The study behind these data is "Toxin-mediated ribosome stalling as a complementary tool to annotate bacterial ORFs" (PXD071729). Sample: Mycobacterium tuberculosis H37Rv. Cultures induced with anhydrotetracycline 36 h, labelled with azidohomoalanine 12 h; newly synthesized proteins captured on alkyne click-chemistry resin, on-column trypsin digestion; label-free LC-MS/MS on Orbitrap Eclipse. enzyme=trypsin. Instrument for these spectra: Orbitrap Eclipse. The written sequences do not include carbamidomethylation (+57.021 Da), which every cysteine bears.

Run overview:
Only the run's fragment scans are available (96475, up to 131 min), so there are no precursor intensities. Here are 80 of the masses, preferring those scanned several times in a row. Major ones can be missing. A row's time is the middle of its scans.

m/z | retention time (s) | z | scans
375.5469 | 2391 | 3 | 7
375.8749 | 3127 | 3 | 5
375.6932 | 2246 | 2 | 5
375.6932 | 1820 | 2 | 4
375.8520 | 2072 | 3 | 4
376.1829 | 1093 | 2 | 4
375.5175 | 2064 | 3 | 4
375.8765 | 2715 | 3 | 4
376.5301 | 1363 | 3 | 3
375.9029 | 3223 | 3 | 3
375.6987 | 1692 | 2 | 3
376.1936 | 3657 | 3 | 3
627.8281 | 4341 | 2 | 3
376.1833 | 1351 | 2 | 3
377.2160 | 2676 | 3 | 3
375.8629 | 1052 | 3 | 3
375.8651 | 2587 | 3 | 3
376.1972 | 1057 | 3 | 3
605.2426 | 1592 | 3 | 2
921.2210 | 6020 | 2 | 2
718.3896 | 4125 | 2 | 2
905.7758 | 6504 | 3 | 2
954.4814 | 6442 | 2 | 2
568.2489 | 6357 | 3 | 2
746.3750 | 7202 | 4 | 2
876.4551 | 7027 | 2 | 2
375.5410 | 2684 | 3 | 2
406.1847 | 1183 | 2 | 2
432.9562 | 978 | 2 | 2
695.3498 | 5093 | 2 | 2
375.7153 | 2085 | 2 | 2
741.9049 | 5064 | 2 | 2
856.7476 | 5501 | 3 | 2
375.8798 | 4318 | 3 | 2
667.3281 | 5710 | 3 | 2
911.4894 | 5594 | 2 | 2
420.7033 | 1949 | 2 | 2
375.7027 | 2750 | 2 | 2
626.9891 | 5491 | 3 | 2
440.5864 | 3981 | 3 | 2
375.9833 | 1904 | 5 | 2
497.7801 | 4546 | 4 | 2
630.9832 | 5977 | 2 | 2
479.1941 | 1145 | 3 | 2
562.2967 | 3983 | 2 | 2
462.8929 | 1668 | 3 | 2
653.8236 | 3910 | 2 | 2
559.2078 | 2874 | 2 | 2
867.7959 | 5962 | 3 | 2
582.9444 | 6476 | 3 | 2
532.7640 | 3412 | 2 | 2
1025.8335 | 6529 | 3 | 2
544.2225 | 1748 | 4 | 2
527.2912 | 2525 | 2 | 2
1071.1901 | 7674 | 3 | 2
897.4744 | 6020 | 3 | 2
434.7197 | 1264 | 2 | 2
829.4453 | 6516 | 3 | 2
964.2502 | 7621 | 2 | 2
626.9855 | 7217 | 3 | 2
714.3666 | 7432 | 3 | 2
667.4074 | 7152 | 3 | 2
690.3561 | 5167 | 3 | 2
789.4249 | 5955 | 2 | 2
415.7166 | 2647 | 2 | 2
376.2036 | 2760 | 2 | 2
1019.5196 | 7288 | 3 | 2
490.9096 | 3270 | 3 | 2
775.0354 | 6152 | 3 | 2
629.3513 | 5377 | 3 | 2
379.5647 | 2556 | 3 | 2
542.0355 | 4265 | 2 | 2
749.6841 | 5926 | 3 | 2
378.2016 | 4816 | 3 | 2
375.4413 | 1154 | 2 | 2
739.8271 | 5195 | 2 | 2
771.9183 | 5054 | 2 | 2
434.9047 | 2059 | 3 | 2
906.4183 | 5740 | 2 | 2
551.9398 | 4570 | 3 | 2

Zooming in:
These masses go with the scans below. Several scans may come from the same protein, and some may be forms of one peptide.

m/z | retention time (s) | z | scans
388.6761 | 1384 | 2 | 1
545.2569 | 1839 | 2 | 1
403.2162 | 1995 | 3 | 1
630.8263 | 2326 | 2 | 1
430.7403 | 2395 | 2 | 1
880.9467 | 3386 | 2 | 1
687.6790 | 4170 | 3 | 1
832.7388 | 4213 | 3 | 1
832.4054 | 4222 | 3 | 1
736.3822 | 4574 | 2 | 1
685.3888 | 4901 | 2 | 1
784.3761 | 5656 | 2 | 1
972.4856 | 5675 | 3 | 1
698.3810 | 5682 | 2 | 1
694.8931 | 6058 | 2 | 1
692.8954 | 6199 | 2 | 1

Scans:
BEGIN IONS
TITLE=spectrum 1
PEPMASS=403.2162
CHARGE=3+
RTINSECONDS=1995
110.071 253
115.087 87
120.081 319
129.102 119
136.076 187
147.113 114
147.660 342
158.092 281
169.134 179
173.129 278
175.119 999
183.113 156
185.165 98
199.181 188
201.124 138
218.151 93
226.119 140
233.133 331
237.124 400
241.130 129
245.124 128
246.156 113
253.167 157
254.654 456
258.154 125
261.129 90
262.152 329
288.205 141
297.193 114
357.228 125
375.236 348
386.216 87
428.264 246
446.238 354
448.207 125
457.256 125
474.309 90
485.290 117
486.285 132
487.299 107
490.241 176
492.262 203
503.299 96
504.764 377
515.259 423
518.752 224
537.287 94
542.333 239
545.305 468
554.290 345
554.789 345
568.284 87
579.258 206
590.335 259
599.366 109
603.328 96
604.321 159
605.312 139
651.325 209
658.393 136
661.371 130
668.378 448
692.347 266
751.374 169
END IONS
Ranking: unassigned

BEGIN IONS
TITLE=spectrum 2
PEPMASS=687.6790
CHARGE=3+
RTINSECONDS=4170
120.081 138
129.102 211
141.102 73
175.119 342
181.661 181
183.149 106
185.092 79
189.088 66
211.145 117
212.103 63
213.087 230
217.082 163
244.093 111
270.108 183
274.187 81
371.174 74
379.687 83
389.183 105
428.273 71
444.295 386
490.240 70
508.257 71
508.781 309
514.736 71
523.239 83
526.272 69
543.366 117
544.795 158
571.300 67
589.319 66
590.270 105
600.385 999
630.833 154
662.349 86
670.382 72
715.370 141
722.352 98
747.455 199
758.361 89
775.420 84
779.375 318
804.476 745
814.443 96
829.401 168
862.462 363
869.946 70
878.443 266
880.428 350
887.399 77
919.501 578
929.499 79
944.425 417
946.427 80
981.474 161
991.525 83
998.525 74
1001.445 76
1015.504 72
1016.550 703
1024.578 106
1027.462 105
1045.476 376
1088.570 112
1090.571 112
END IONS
Ranking:
- ASM[Oxidation]QRPAADTPDGFGVAVVR, probability 99%
Protein: Protein Rv3753c (Rv3753c, O69720)
Annotation: 120.081 F immonium, 175.119 y1, 185.092 internal-PD-28, 189.088 internal-DT-28, 213.087 internal-PD, 217.082 internal-DT, 270.108 internal-PDG, 274.187 y2, 371.174 b7-17(2+), 379.687 b7(2+), 444.295 y4, 508.781 y10(2+), 514.736 b10-17(2+), 523.239 b10(2+), 526.272 b5-64, 543.366 y5, 590.270 b5, 600.385 y6, 747.455 y7, 758.361 b7, 804.476 y8, 814.443 y16(2+), 829.401 b8, 869.946 y17-17(2+), 880.428 b9-64, 919.501 y9, 944.425 b9, 981.474 b10-64, 1016.550 y10, 1027.462 b10-18, 1045.476 b10

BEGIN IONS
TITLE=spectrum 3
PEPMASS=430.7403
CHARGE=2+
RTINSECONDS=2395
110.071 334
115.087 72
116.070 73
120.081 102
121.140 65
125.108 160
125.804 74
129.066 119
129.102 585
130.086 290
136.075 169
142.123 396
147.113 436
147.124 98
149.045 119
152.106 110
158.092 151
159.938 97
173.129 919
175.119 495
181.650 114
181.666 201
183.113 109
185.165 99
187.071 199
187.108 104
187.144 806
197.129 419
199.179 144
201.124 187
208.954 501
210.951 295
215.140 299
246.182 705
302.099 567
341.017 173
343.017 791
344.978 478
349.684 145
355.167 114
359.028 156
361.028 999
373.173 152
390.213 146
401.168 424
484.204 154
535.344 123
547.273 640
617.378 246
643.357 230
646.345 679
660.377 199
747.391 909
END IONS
Ranking:
- ITVDGEVK, probability 99%
Protein: Siderophore export accessory protein MmpS5 (mmpS5, P9WJS7)
Annotation: 129.102 y1-18, 130.086 y1-17, 147.113 y1, 187.144 a2, 197.129 b2-18, 215.140 b2, 246.182 y2, 302.099 internal-DGE, 373.173 internal-TVDG, 401.168 internal-VDGE, 547.273 y5, 646.345 y6, 747.391 y7

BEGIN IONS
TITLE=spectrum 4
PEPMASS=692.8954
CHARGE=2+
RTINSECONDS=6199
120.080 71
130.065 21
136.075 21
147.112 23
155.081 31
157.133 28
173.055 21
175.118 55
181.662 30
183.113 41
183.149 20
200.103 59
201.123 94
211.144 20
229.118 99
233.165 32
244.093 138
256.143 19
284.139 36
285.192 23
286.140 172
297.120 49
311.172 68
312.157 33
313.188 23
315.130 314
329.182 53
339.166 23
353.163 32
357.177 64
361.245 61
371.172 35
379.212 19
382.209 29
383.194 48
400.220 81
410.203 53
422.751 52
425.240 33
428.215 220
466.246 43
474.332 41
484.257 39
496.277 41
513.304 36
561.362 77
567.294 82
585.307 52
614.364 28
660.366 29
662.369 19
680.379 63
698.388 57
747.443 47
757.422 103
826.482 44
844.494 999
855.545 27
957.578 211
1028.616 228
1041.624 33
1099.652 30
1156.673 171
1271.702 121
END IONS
Ranking:
- IDGAALPWSLTLK, probability 99%
Protein: Siderophore export accessory protein MmpS5 (mmpS5, P9WJS7)
Annotation: 147.112 y1, 173.055 internal-DG, 183.149 internal-LP-28, 200.103 internal-GAA, 201.123 a2, 211.144 internal-LP, 229.118 b2, 244.093 internal-DGA, 256.143 internal-PW-28, 284.139 internal-PW, 286.140 b3, 313.188 internal-GAAL, 315.130 internal-DGAA, 329.182 a4, 339.166 b4-18, 353.163 internal-PWS-18, 357.177 b4, 361.245 y3, 371.172 internal-PWS, 400.220 a5, 410.203 b5-18, 422.751 y7(2+), 428.215 b5, 474.332 y4, 484.257 internal-LPWS, 561.362 y5, 585.307 internal-PWSLT, 698.388 internal-PWSLTL, 747.443 y6, 826.482 y7-18, 844.494 y7, 957.578 y8, 1028.616 y9, 1099.652 y10, 1156.673 y11, 1271.702 y12

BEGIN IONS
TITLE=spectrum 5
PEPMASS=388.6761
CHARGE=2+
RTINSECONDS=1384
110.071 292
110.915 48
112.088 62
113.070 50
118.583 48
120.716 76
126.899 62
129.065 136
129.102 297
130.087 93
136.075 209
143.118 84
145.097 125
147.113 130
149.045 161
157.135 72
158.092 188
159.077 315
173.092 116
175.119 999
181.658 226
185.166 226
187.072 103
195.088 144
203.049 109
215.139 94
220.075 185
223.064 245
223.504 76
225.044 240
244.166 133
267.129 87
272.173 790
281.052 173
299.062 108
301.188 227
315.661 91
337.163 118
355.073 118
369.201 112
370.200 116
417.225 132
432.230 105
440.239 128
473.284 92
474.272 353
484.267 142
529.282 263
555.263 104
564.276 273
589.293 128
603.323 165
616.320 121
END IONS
Ranking:
- CSPMGPK, probability 90%
Protein: Protein Rv3753c (Rv3753c, O69720)
Annotation: 129.102 y1-18, 130.087 y1-17, 147.113 y1, 220.075 a2, 244.166 y2, 301.188 y3, 432.230 y4, 529.282 y5, 616.320 y6
Probably co-isolated: GHAAVAVDAGHR (3+, m/z 387.54): 175.119 y1, 195.088 b2, 337.163 b4, 369.201 y3, 440.239 y4, 555.263 y5

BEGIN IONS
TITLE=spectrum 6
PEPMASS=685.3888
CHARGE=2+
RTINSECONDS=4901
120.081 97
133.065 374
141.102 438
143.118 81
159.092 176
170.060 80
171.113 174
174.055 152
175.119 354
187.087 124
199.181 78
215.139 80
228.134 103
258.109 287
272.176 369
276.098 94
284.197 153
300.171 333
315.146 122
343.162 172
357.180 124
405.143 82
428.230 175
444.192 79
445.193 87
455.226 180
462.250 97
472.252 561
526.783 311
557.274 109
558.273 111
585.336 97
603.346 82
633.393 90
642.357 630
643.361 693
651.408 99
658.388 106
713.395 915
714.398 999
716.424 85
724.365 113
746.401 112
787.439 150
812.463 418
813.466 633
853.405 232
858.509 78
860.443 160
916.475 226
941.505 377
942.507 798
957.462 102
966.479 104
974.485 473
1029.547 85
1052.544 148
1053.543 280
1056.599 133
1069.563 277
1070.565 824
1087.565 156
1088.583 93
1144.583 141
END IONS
Ranking:
- ELAPTAAIIVTDR, probability 90%
Protein: Cytidine deaminase (Rv2365c, O05833)
Annotation: 175.119 y1, 215.139 a2, 472.252 y4-18, 585.336 y5-18, 603.346 y5, 716.424 y6, 858.509 y8, 942.507 y9-17, 1056.599 y10
Probably co-isolated: LWQEVAGLPAER (2+, m/z 684.87): 300.171 b2, 428.230 b3, 557.274 b4, 642.357 y6, 713.395 y7, 812.463 y8, 941.505 y9, 1069.563 y10

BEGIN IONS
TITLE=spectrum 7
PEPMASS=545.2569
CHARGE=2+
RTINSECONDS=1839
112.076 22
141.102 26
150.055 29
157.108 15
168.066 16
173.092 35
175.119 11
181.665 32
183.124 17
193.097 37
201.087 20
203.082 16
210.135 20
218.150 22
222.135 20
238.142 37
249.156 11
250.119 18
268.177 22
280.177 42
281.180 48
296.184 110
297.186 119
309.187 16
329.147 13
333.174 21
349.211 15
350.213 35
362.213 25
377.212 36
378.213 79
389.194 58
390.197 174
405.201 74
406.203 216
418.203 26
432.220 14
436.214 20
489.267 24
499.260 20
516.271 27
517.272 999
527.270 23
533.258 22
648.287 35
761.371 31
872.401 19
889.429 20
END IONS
Ranking:
- AEQLDAEDAK, probability 90%
Protein: Cytidine deaminase (Rv2365c, O05833)
Annotation: 173.092 a2, 201.087 b2, 218.150 y2, 329.147 b3, 333.174 y3, 436.214 y8-18(2+), 533.258 y5, 648.287 y6, 761.371 y7, 872.401 y8-17, 889.429 y8

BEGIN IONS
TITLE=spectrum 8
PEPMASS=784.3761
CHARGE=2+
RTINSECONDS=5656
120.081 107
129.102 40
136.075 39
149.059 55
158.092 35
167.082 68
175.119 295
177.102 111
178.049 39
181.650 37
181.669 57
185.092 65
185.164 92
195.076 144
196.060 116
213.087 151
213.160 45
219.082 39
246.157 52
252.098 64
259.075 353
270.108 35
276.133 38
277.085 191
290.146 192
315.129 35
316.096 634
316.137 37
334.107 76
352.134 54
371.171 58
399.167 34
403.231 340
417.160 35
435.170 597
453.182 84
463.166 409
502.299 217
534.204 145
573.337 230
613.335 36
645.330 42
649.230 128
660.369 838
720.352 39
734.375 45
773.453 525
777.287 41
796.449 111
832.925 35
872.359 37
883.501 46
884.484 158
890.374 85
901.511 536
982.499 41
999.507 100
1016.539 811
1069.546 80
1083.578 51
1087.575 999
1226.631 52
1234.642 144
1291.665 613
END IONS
Ranking:
- EM[Oxidation]GFADQLSAVIDR, probability 99%
Protein: Protein Rv3753c (Rv3753c, O69720)
Annotation: 120.081 F immonium, 158.092 y1-17, 175.119 y1, 185.164 internal-VI-28, 213.087 b2-64, 213.160 internal-VI, 259.075 b2-18, 270.108 b3-64, 276.133 internal-GFA, 277.085 b2, 290.146 y2, 315.129 internal-ADQ, 316.096 b3-18, 334.107 b3, 352.134 internal-M[Oxidation]GF, 403.231 y3, 463.166 b4-18, 502.299 y4, 534.204 b5-18, 573.337 y5, 649.230 b6-18, 660.369 y6, 773.453 y7, 777.287 b7-18, 883.501 y8-18, 884.484 y8-17, 890.374 b8-18, 901.511 y8, 999.507 y9-17, 1016.539 y9, 1087.575 y10, 1234.642 y11, 1291.665 y12

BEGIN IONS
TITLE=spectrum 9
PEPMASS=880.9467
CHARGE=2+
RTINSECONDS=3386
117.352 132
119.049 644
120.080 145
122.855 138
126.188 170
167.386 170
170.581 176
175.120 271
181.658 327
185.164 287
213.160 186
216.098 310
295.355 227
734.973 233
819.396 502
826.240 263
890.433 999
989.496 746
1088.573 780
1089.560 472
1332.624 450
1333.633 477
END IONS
Ranking: no peptide assigned

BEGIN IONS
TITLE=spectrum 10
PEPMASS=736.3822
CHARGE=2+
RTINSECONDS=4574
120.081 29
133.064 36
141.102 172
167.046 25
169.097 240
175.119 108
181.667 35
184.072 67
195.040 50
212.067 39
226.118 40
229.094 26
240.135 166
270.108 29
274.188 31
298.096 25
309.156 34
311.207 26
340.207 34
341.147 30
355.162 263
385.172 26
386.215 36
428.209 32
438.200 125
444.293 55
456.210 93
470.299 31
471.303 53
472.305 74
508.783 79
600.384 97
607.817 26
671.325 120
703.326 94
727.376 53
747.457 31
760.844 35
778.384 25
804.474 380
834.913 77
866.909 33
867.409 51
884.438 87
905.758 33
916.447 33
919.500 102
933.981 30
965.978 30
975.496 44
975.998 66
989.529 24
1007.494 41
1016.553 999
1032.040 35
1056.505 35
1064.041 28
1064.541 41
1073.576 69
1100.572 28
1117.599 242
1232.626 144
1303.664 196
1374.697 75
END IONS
Against scan 2, the neutral mass is about 589.27 Da lighter. The peaks in common include scan 2's y2, y4, y6, y7, y8, y9, y10 and y10(2+). Shifted by that mass: scan 2's b7 to 169.097 (b2 here), b8 to 240.135 (b3 here), b9 to 355.162 (b4 here), b10 to 456.210 (b5 here).
Ranking:
- PAADTPDGFGVAVVR, probability 99%
Protein: Protein Rv3753c (Rv3753c, O69720)
Annotation: 120.081 F immonium, 141.102 a2, 169.097 b2, 175.119 y1, 240.135 b3, 270.108 internal-PDG, 274.188 y2, 355.162 b4, 385.172 internal-ADTP, 438.200 b5-18, 444.293 y4, 456.210 b5, 508.783 y10(2+), 600.384 y6, 607.817 y12-18(2+), 727.376 prec-18(2+), 747.457 y7, 804.474 y8, 919.500 y9, 1016.553 y10, 1100.572 y11-17, 1117.599 y11, 1232.626 y12, 1303.664 y13, 1374.697 y14

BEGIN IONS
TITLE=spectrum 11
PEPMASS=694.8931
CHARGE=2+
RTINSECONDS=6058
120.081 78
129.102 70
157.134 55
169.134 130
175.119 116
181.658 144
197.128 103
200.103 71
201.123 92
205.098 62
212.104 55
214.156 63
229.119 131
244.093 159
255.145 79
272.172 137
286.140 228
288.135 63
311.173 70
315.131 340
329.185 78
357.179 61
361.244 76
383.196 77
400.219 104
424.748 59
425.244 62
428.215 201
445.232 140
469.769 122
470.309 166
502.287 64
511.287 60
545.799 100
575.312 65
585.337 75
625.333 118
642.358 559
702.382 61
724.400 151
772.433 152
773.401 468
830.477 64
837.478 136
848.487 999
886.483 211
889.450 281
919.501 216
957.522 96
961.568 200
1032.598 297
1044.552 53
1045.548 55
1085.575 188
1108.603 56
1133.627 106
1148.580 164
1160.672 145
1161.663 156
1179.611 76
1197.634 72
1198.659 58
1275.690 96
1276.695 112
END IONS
Against scan 4, the neutral mass is about 4.00 Da heavier. Recurring here: scan 4's b2, b3, b4, b5 and y3. Moved by the same mass, divided by the ion's charge: scan 4's y7 to 848.487, y7(2+) to 424.748, y8 to 961.568, y9 to 1032.598, y11 to 1160.672.
Ranking:
- IDGAALPW[Trp->Kynurenin]SLTLK, probability 85%
Protein: Siderophore export accessory protein MmpS5 (mmpS5, P9WJS7)
Annotation: 129.102 y1-18, 200.103 internal-GAA, 201.123 a2, 229.119 b2, 244.093 internal-DGA, 286.140 b3, 315.131 internal-DGAA, 329.185 a4, 357.179 b4, 361.244 y3, 400.219 a5, 424.748 y7(2+), 428.215 b5, 702.382 internal-PW[Trp->Kynurenin]SLTL, 830.477 y7-18, 848.487 y7, 961.568 y8, 1032.598 y9, 1160.672 y11, 1275.690 y12, 1276.695 y12 isotope

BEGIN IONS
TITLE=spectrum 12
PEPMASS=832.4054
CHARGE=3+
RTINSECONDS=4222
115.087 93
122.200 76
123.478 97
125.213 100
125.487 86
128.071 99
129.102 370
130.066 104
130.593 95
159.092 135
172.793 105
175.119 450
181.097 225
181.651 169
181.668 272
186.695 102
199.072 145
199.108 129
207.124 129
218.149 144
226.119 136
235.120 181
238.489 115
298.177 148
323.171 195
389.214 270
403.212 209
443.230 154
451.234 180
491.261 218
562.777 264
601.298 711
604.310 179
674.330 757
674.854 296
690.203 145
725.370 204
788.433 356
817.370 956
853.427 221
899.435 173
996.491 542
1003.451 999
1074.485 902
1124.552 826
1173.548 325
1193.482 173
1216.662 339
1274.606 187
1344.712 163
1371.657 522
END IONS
Ranking:
- AAEPHPAPPQQPTVAWSEPDVDR, probability 99%
Protein: Conserved protein (Rv0201c, O53652)
Annotation: 115.087 a2, 159.092 W immonium, 175.119 y1, 181.097 internal-PT-18, 199.108 internal-PT, 207.124 internal-PH-28, 226.119 internal-PQ, 235.120 internal-PH, 298.177 internal-PTV, 323.171 internal-PPQ, 389.214 y3, 403.212 internal-PHPA, 451.234 internal-PPQQ, 491.261 internal-PAPPQ, 562.777 b11(2+), 601.298 y5, 674.330 b7, 817.370 y7, 996.491 b10, 1003.451 y8, 1074.485 y9, 1124.552 b11, 1173.548 y10, 1274.606 y11, 1371.657 y12

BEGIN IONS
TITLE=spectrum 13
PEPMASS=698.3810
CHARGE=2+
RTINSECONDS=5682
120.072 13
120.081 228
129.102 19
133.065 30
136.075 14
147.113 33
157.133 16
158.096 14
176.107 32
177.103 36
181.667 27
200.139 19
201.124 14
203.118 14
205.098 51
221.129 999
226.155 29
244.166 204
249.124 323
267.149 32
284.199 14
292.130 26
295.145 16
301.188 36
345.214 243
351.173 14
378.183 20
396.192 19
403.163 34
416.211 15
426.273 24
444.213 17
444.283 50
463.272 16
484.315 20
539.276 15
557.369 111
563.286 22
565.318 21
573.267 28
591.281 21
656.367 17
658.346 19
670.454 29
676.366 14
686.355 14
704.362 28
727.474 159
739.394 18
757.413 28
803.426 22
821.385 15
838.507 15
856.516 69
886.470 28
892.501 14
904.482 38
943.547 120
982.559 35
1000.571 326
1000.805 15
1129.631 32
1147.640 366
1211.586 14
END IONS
Ranking:
- TFFGSEGILVTPK, probability 99%
Protein: Siderophore export accessory protein MmpS5 (mmpS5, P9WJS7)
Annotation: 120.081 F immonium, 129.102 y1-18, 147.113 y1, 177.103 internal-FG-28, 201.124 internal-VT, 205.098 internal-FG, 221.129 a2, 226.155 y2-18, 244.166 y2, 249.124 b2, 267.149 internal-FF-28, 284.199 internal-GIL, 292.130 internal-FGS, 295.145 internal-FF, 345.214 y3, 378.183 b3-18, 396.192 b3, 426.273 y4-18, 444.283 y4, 463.272 y9-18(2+), 557.369 y5, 565.318 y11-18(2+), 670.454 y6, 727.474 y7, 821.385 b8-18, 838.507 y8-18, 856.516 y8, 943.547 y9, 982.559 y10-18, 1000.571 y10, 1129.631 y11-18, 1147.640 y11

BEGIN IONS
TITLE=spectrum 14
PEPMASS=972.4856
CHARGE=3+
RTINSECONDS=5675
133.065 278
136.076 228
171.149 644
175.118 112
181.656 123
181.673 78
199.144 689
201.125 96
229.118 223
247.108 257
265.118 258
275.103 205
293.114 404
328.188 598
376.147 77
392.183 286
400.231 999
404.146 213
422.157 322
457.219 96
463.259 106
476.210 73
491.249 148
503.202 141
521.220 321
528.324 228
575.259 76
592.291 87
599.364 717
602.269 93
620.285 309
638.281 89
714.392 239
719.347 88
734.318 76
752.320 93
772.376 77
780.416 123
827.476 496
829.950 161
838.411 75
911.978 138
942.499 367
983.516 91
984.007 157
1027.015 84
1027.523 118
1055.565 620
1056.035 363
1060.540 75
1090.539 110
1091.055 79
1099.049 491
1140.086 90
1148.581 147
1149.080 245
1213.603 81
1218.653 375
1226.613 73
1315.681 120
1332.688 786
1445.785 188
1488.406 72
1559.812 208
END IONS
Ranking:
- VVEYEVSGSGSYVNINYLDLDAKPQR, probability 99%
Protein: Siderophore export accessory protein MmpS5 (mmpS5, P9WJS7)
Annotation: 136.076 Y immonium, 171.149 a2, 175.118 y1, 199.144 b2, 201.125 internal-VE-28, 229.118 internal-VE, 265.118 internal-EY-28, 275.103 internal-EY-18, 293.114 internal-EY, 328.188 b3, 392.183 internal-VEY, 400.231 y3, 404.146 internal-EYE-18, 422.157 internal-EYE, 463.259 a4, 491.249 b4, 528.324 y4, 599.364 y5, 620.285 b5, 714.392 y6, 719.347 b6, 780.416 y13(2+), 827.476 y7, 829.950 y14(2+), 942.499 y8, 983.516 y17(2+), 1027.015 y18(2+), 1027.523 y18(2+) isotope, 1055.565 y9, 1090.539 y20-17(2+), 1099.049 y20(2+), 1140.086 y21-17(2+), 1148.581 y21(2+), 1149.080 y21(2+) isotope, 1218.653 y10, 1315.681 y11-17, 1332.688 y11, 1445.785 y12, 1559.812 y13

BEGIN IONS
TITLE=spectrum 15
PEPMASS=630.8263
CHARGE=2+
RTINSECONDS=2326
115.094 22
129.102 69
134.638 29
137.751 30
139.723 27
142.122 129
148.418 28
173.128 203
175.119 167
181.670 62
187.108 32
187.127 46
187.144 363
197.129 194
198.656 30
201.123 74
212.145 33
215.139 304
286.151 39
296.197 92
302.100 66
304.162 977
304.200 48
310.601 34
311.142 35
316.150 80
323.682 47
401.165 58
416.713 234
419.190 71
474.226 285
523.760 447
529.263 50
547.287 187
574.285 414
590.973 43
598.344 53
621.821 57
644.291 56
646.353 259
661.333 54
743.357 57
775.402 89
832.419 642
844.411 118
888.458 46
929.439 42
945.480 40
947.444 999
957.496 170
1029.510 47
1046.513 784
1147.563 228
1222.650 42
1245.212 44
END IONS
Compared with scan 3, the neutral mass is about 400.17 Da heavier. Shared peaks include scan 3's b2. Moved by the same mass: that scan's y1 to 547.287 (y4 here), y2 to 646.353 (y5 here), y5 to 947.444 (y8 here), y6 to 1046.513 (y9 here), y7 to 1147.563 (y10 here).
Ranking:
- ITVDGEVKDER, probability 99%
Protein: Siderophore export accessory protein MmpS5 (mmpS5, P9WJS7)
Annotation: 173.128 internal-TV-28, 175.119 y1, 187.144 a2, 197.129 b2-18, 201.123 internal-TV, 215.139 b2, 286.151 y2-18, 296.197 b3-18, 302.100 internal-DGE, 304.162 y2, 316.150 internal-TVD, 323.682 y5(2+), 401.165 internal-VDGE, 416.713 y7(2+), 419.190 y3, 474.226 y8(2+), 523.760 y9(2+), 547.287 y4, 574.285 y10(2+), 621.821 prec-18(2+), 646.353 y5, 775.402 y6, 832.419 y7, 929.439 y8-18, 947.444 y8, 957.496 b9, 1046.513 y9, 1147.563 y10

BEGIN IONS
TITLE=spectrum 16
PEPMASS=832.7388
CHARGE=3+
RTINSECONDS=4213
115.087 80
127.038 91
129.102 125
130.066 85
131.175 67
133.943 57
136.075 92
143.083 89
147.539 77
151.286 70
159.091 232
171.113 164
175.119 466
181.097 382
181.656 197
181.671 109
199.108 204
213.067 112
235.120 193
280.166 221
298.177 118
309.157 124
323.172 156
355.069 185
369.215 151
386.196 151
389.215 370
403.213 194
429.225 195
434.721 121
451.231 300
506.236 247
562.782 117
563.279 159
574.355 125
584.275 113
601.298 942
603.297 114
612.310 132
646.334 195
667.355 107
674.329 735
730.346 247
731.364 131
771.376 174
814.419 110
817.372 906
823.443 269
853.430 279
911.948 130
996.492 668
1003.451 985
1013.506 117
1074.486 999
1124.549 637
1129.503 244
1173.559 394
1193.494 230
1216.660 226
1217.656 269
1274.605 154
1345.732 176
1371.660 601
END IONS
Ranking:
- AAEPHPAPPQQPTVAWSEPDVDR via the M+1 peak, probability 99%
Protein: Conserved protein (Rv0201c, O53652)
Annotation: 115.087 a2, 143.083 b2, 159.091 W immonium, 171.113 internal-VA, 175.119 y1, 181.097 internal-PT-18, 199.108 internal-PT, 235.120 internal-PH, 280.166 internal-PTV-18, 298.177 internal-PTV, 323.172 internal-PPQ, 369.215 internal-PTVA, 386.196 b8(2+), 389.215 y3, 403.213 internal-PHPA, 434.721 b9(2+), 451.231 internal-PPQQ, 506.236 b5, 562.782 b11(2+), 563.279 b11(2+) isotope, 584.275 y5-17, 601.298 y5, 603.297 b6, 646.334 a7, 674.329 b7, 730.346 y6, 771.376 b8, 817.372 y7, 996.492 b10, 1003.451 y8, 1074.486 y9, 1124.549 b11, 1173.559 y10, 1274.605 y11, 1371.660 y12

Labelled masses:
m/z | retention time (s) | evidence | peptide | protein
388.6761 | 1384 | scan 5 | CSPMGPK | Rv3753c
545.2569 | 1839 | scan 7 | AEQLDAEDAK | Cytidine deaminase (O05833)
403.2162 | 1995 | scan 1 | unlabelled | -
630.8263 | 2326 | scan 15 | ITVDGEVKDER | mmpS5
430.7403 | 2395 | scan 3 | ITVDGEVK | mmpS5
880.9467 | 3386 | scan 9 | unlabelled | -
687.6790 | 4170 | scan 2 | ASM[Oxidation]QRPAADTPDGFGVAVVR | Rv3753c
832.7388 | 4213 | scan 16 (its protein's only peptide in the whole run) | AAEPHPAPPQQPTVAWSEPDVDR via the M+1 peak | Conserved protein (O53652) (rests on one peptide)
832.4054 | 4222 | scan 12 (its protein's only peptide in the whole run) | AAEPHPAPPQQPTVAWSEPDVDR | Conserved protein (O53652) (rests on one peptide)
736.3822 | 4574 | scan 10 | PAADTPDGFGVAVVR | Rv3753c
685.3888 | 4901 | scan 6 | ELAPTAAIIVTDR | Cytidine deaminase (O05833)
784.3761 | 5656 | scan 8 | EM[Oxidation]GFADQLSAVIDR | Rv3753c
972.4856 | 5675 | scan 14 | VVEYEVSGSGSYVNINYLDLDAKPQR | mmpS5
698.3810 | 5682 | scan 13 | TFFGSEGILVTPK | mmpS5
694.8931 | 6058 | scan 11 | IDGAALPW[Trp->Kynurenin]SLTLK | mmpS5
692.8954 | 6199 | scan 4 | IDGAALPWSLTLK | mmpS5

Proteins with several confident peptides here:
- Scans 2, 5, 8 and 10: 4 peptides of Protein Rv3753c (Rv3753c, O69720). These scans cover residues 6-25, 32-38 and 157-170 of its 173 residues.
- Scans 3, 4, 11, 13, 14 and 15: 5 peptides of Siderophore export accessory protein MmpS5 (mmpS5, P9WJS7). These scans cover residues 30-42, 55-93 and 116-126 of its 142 residues.
- Scans 6 and 7: 2 peptides of Cytidine deaminase (Rv2365c, O05833). These scans cover residues 9-18 and 96-108 of its 113 residues.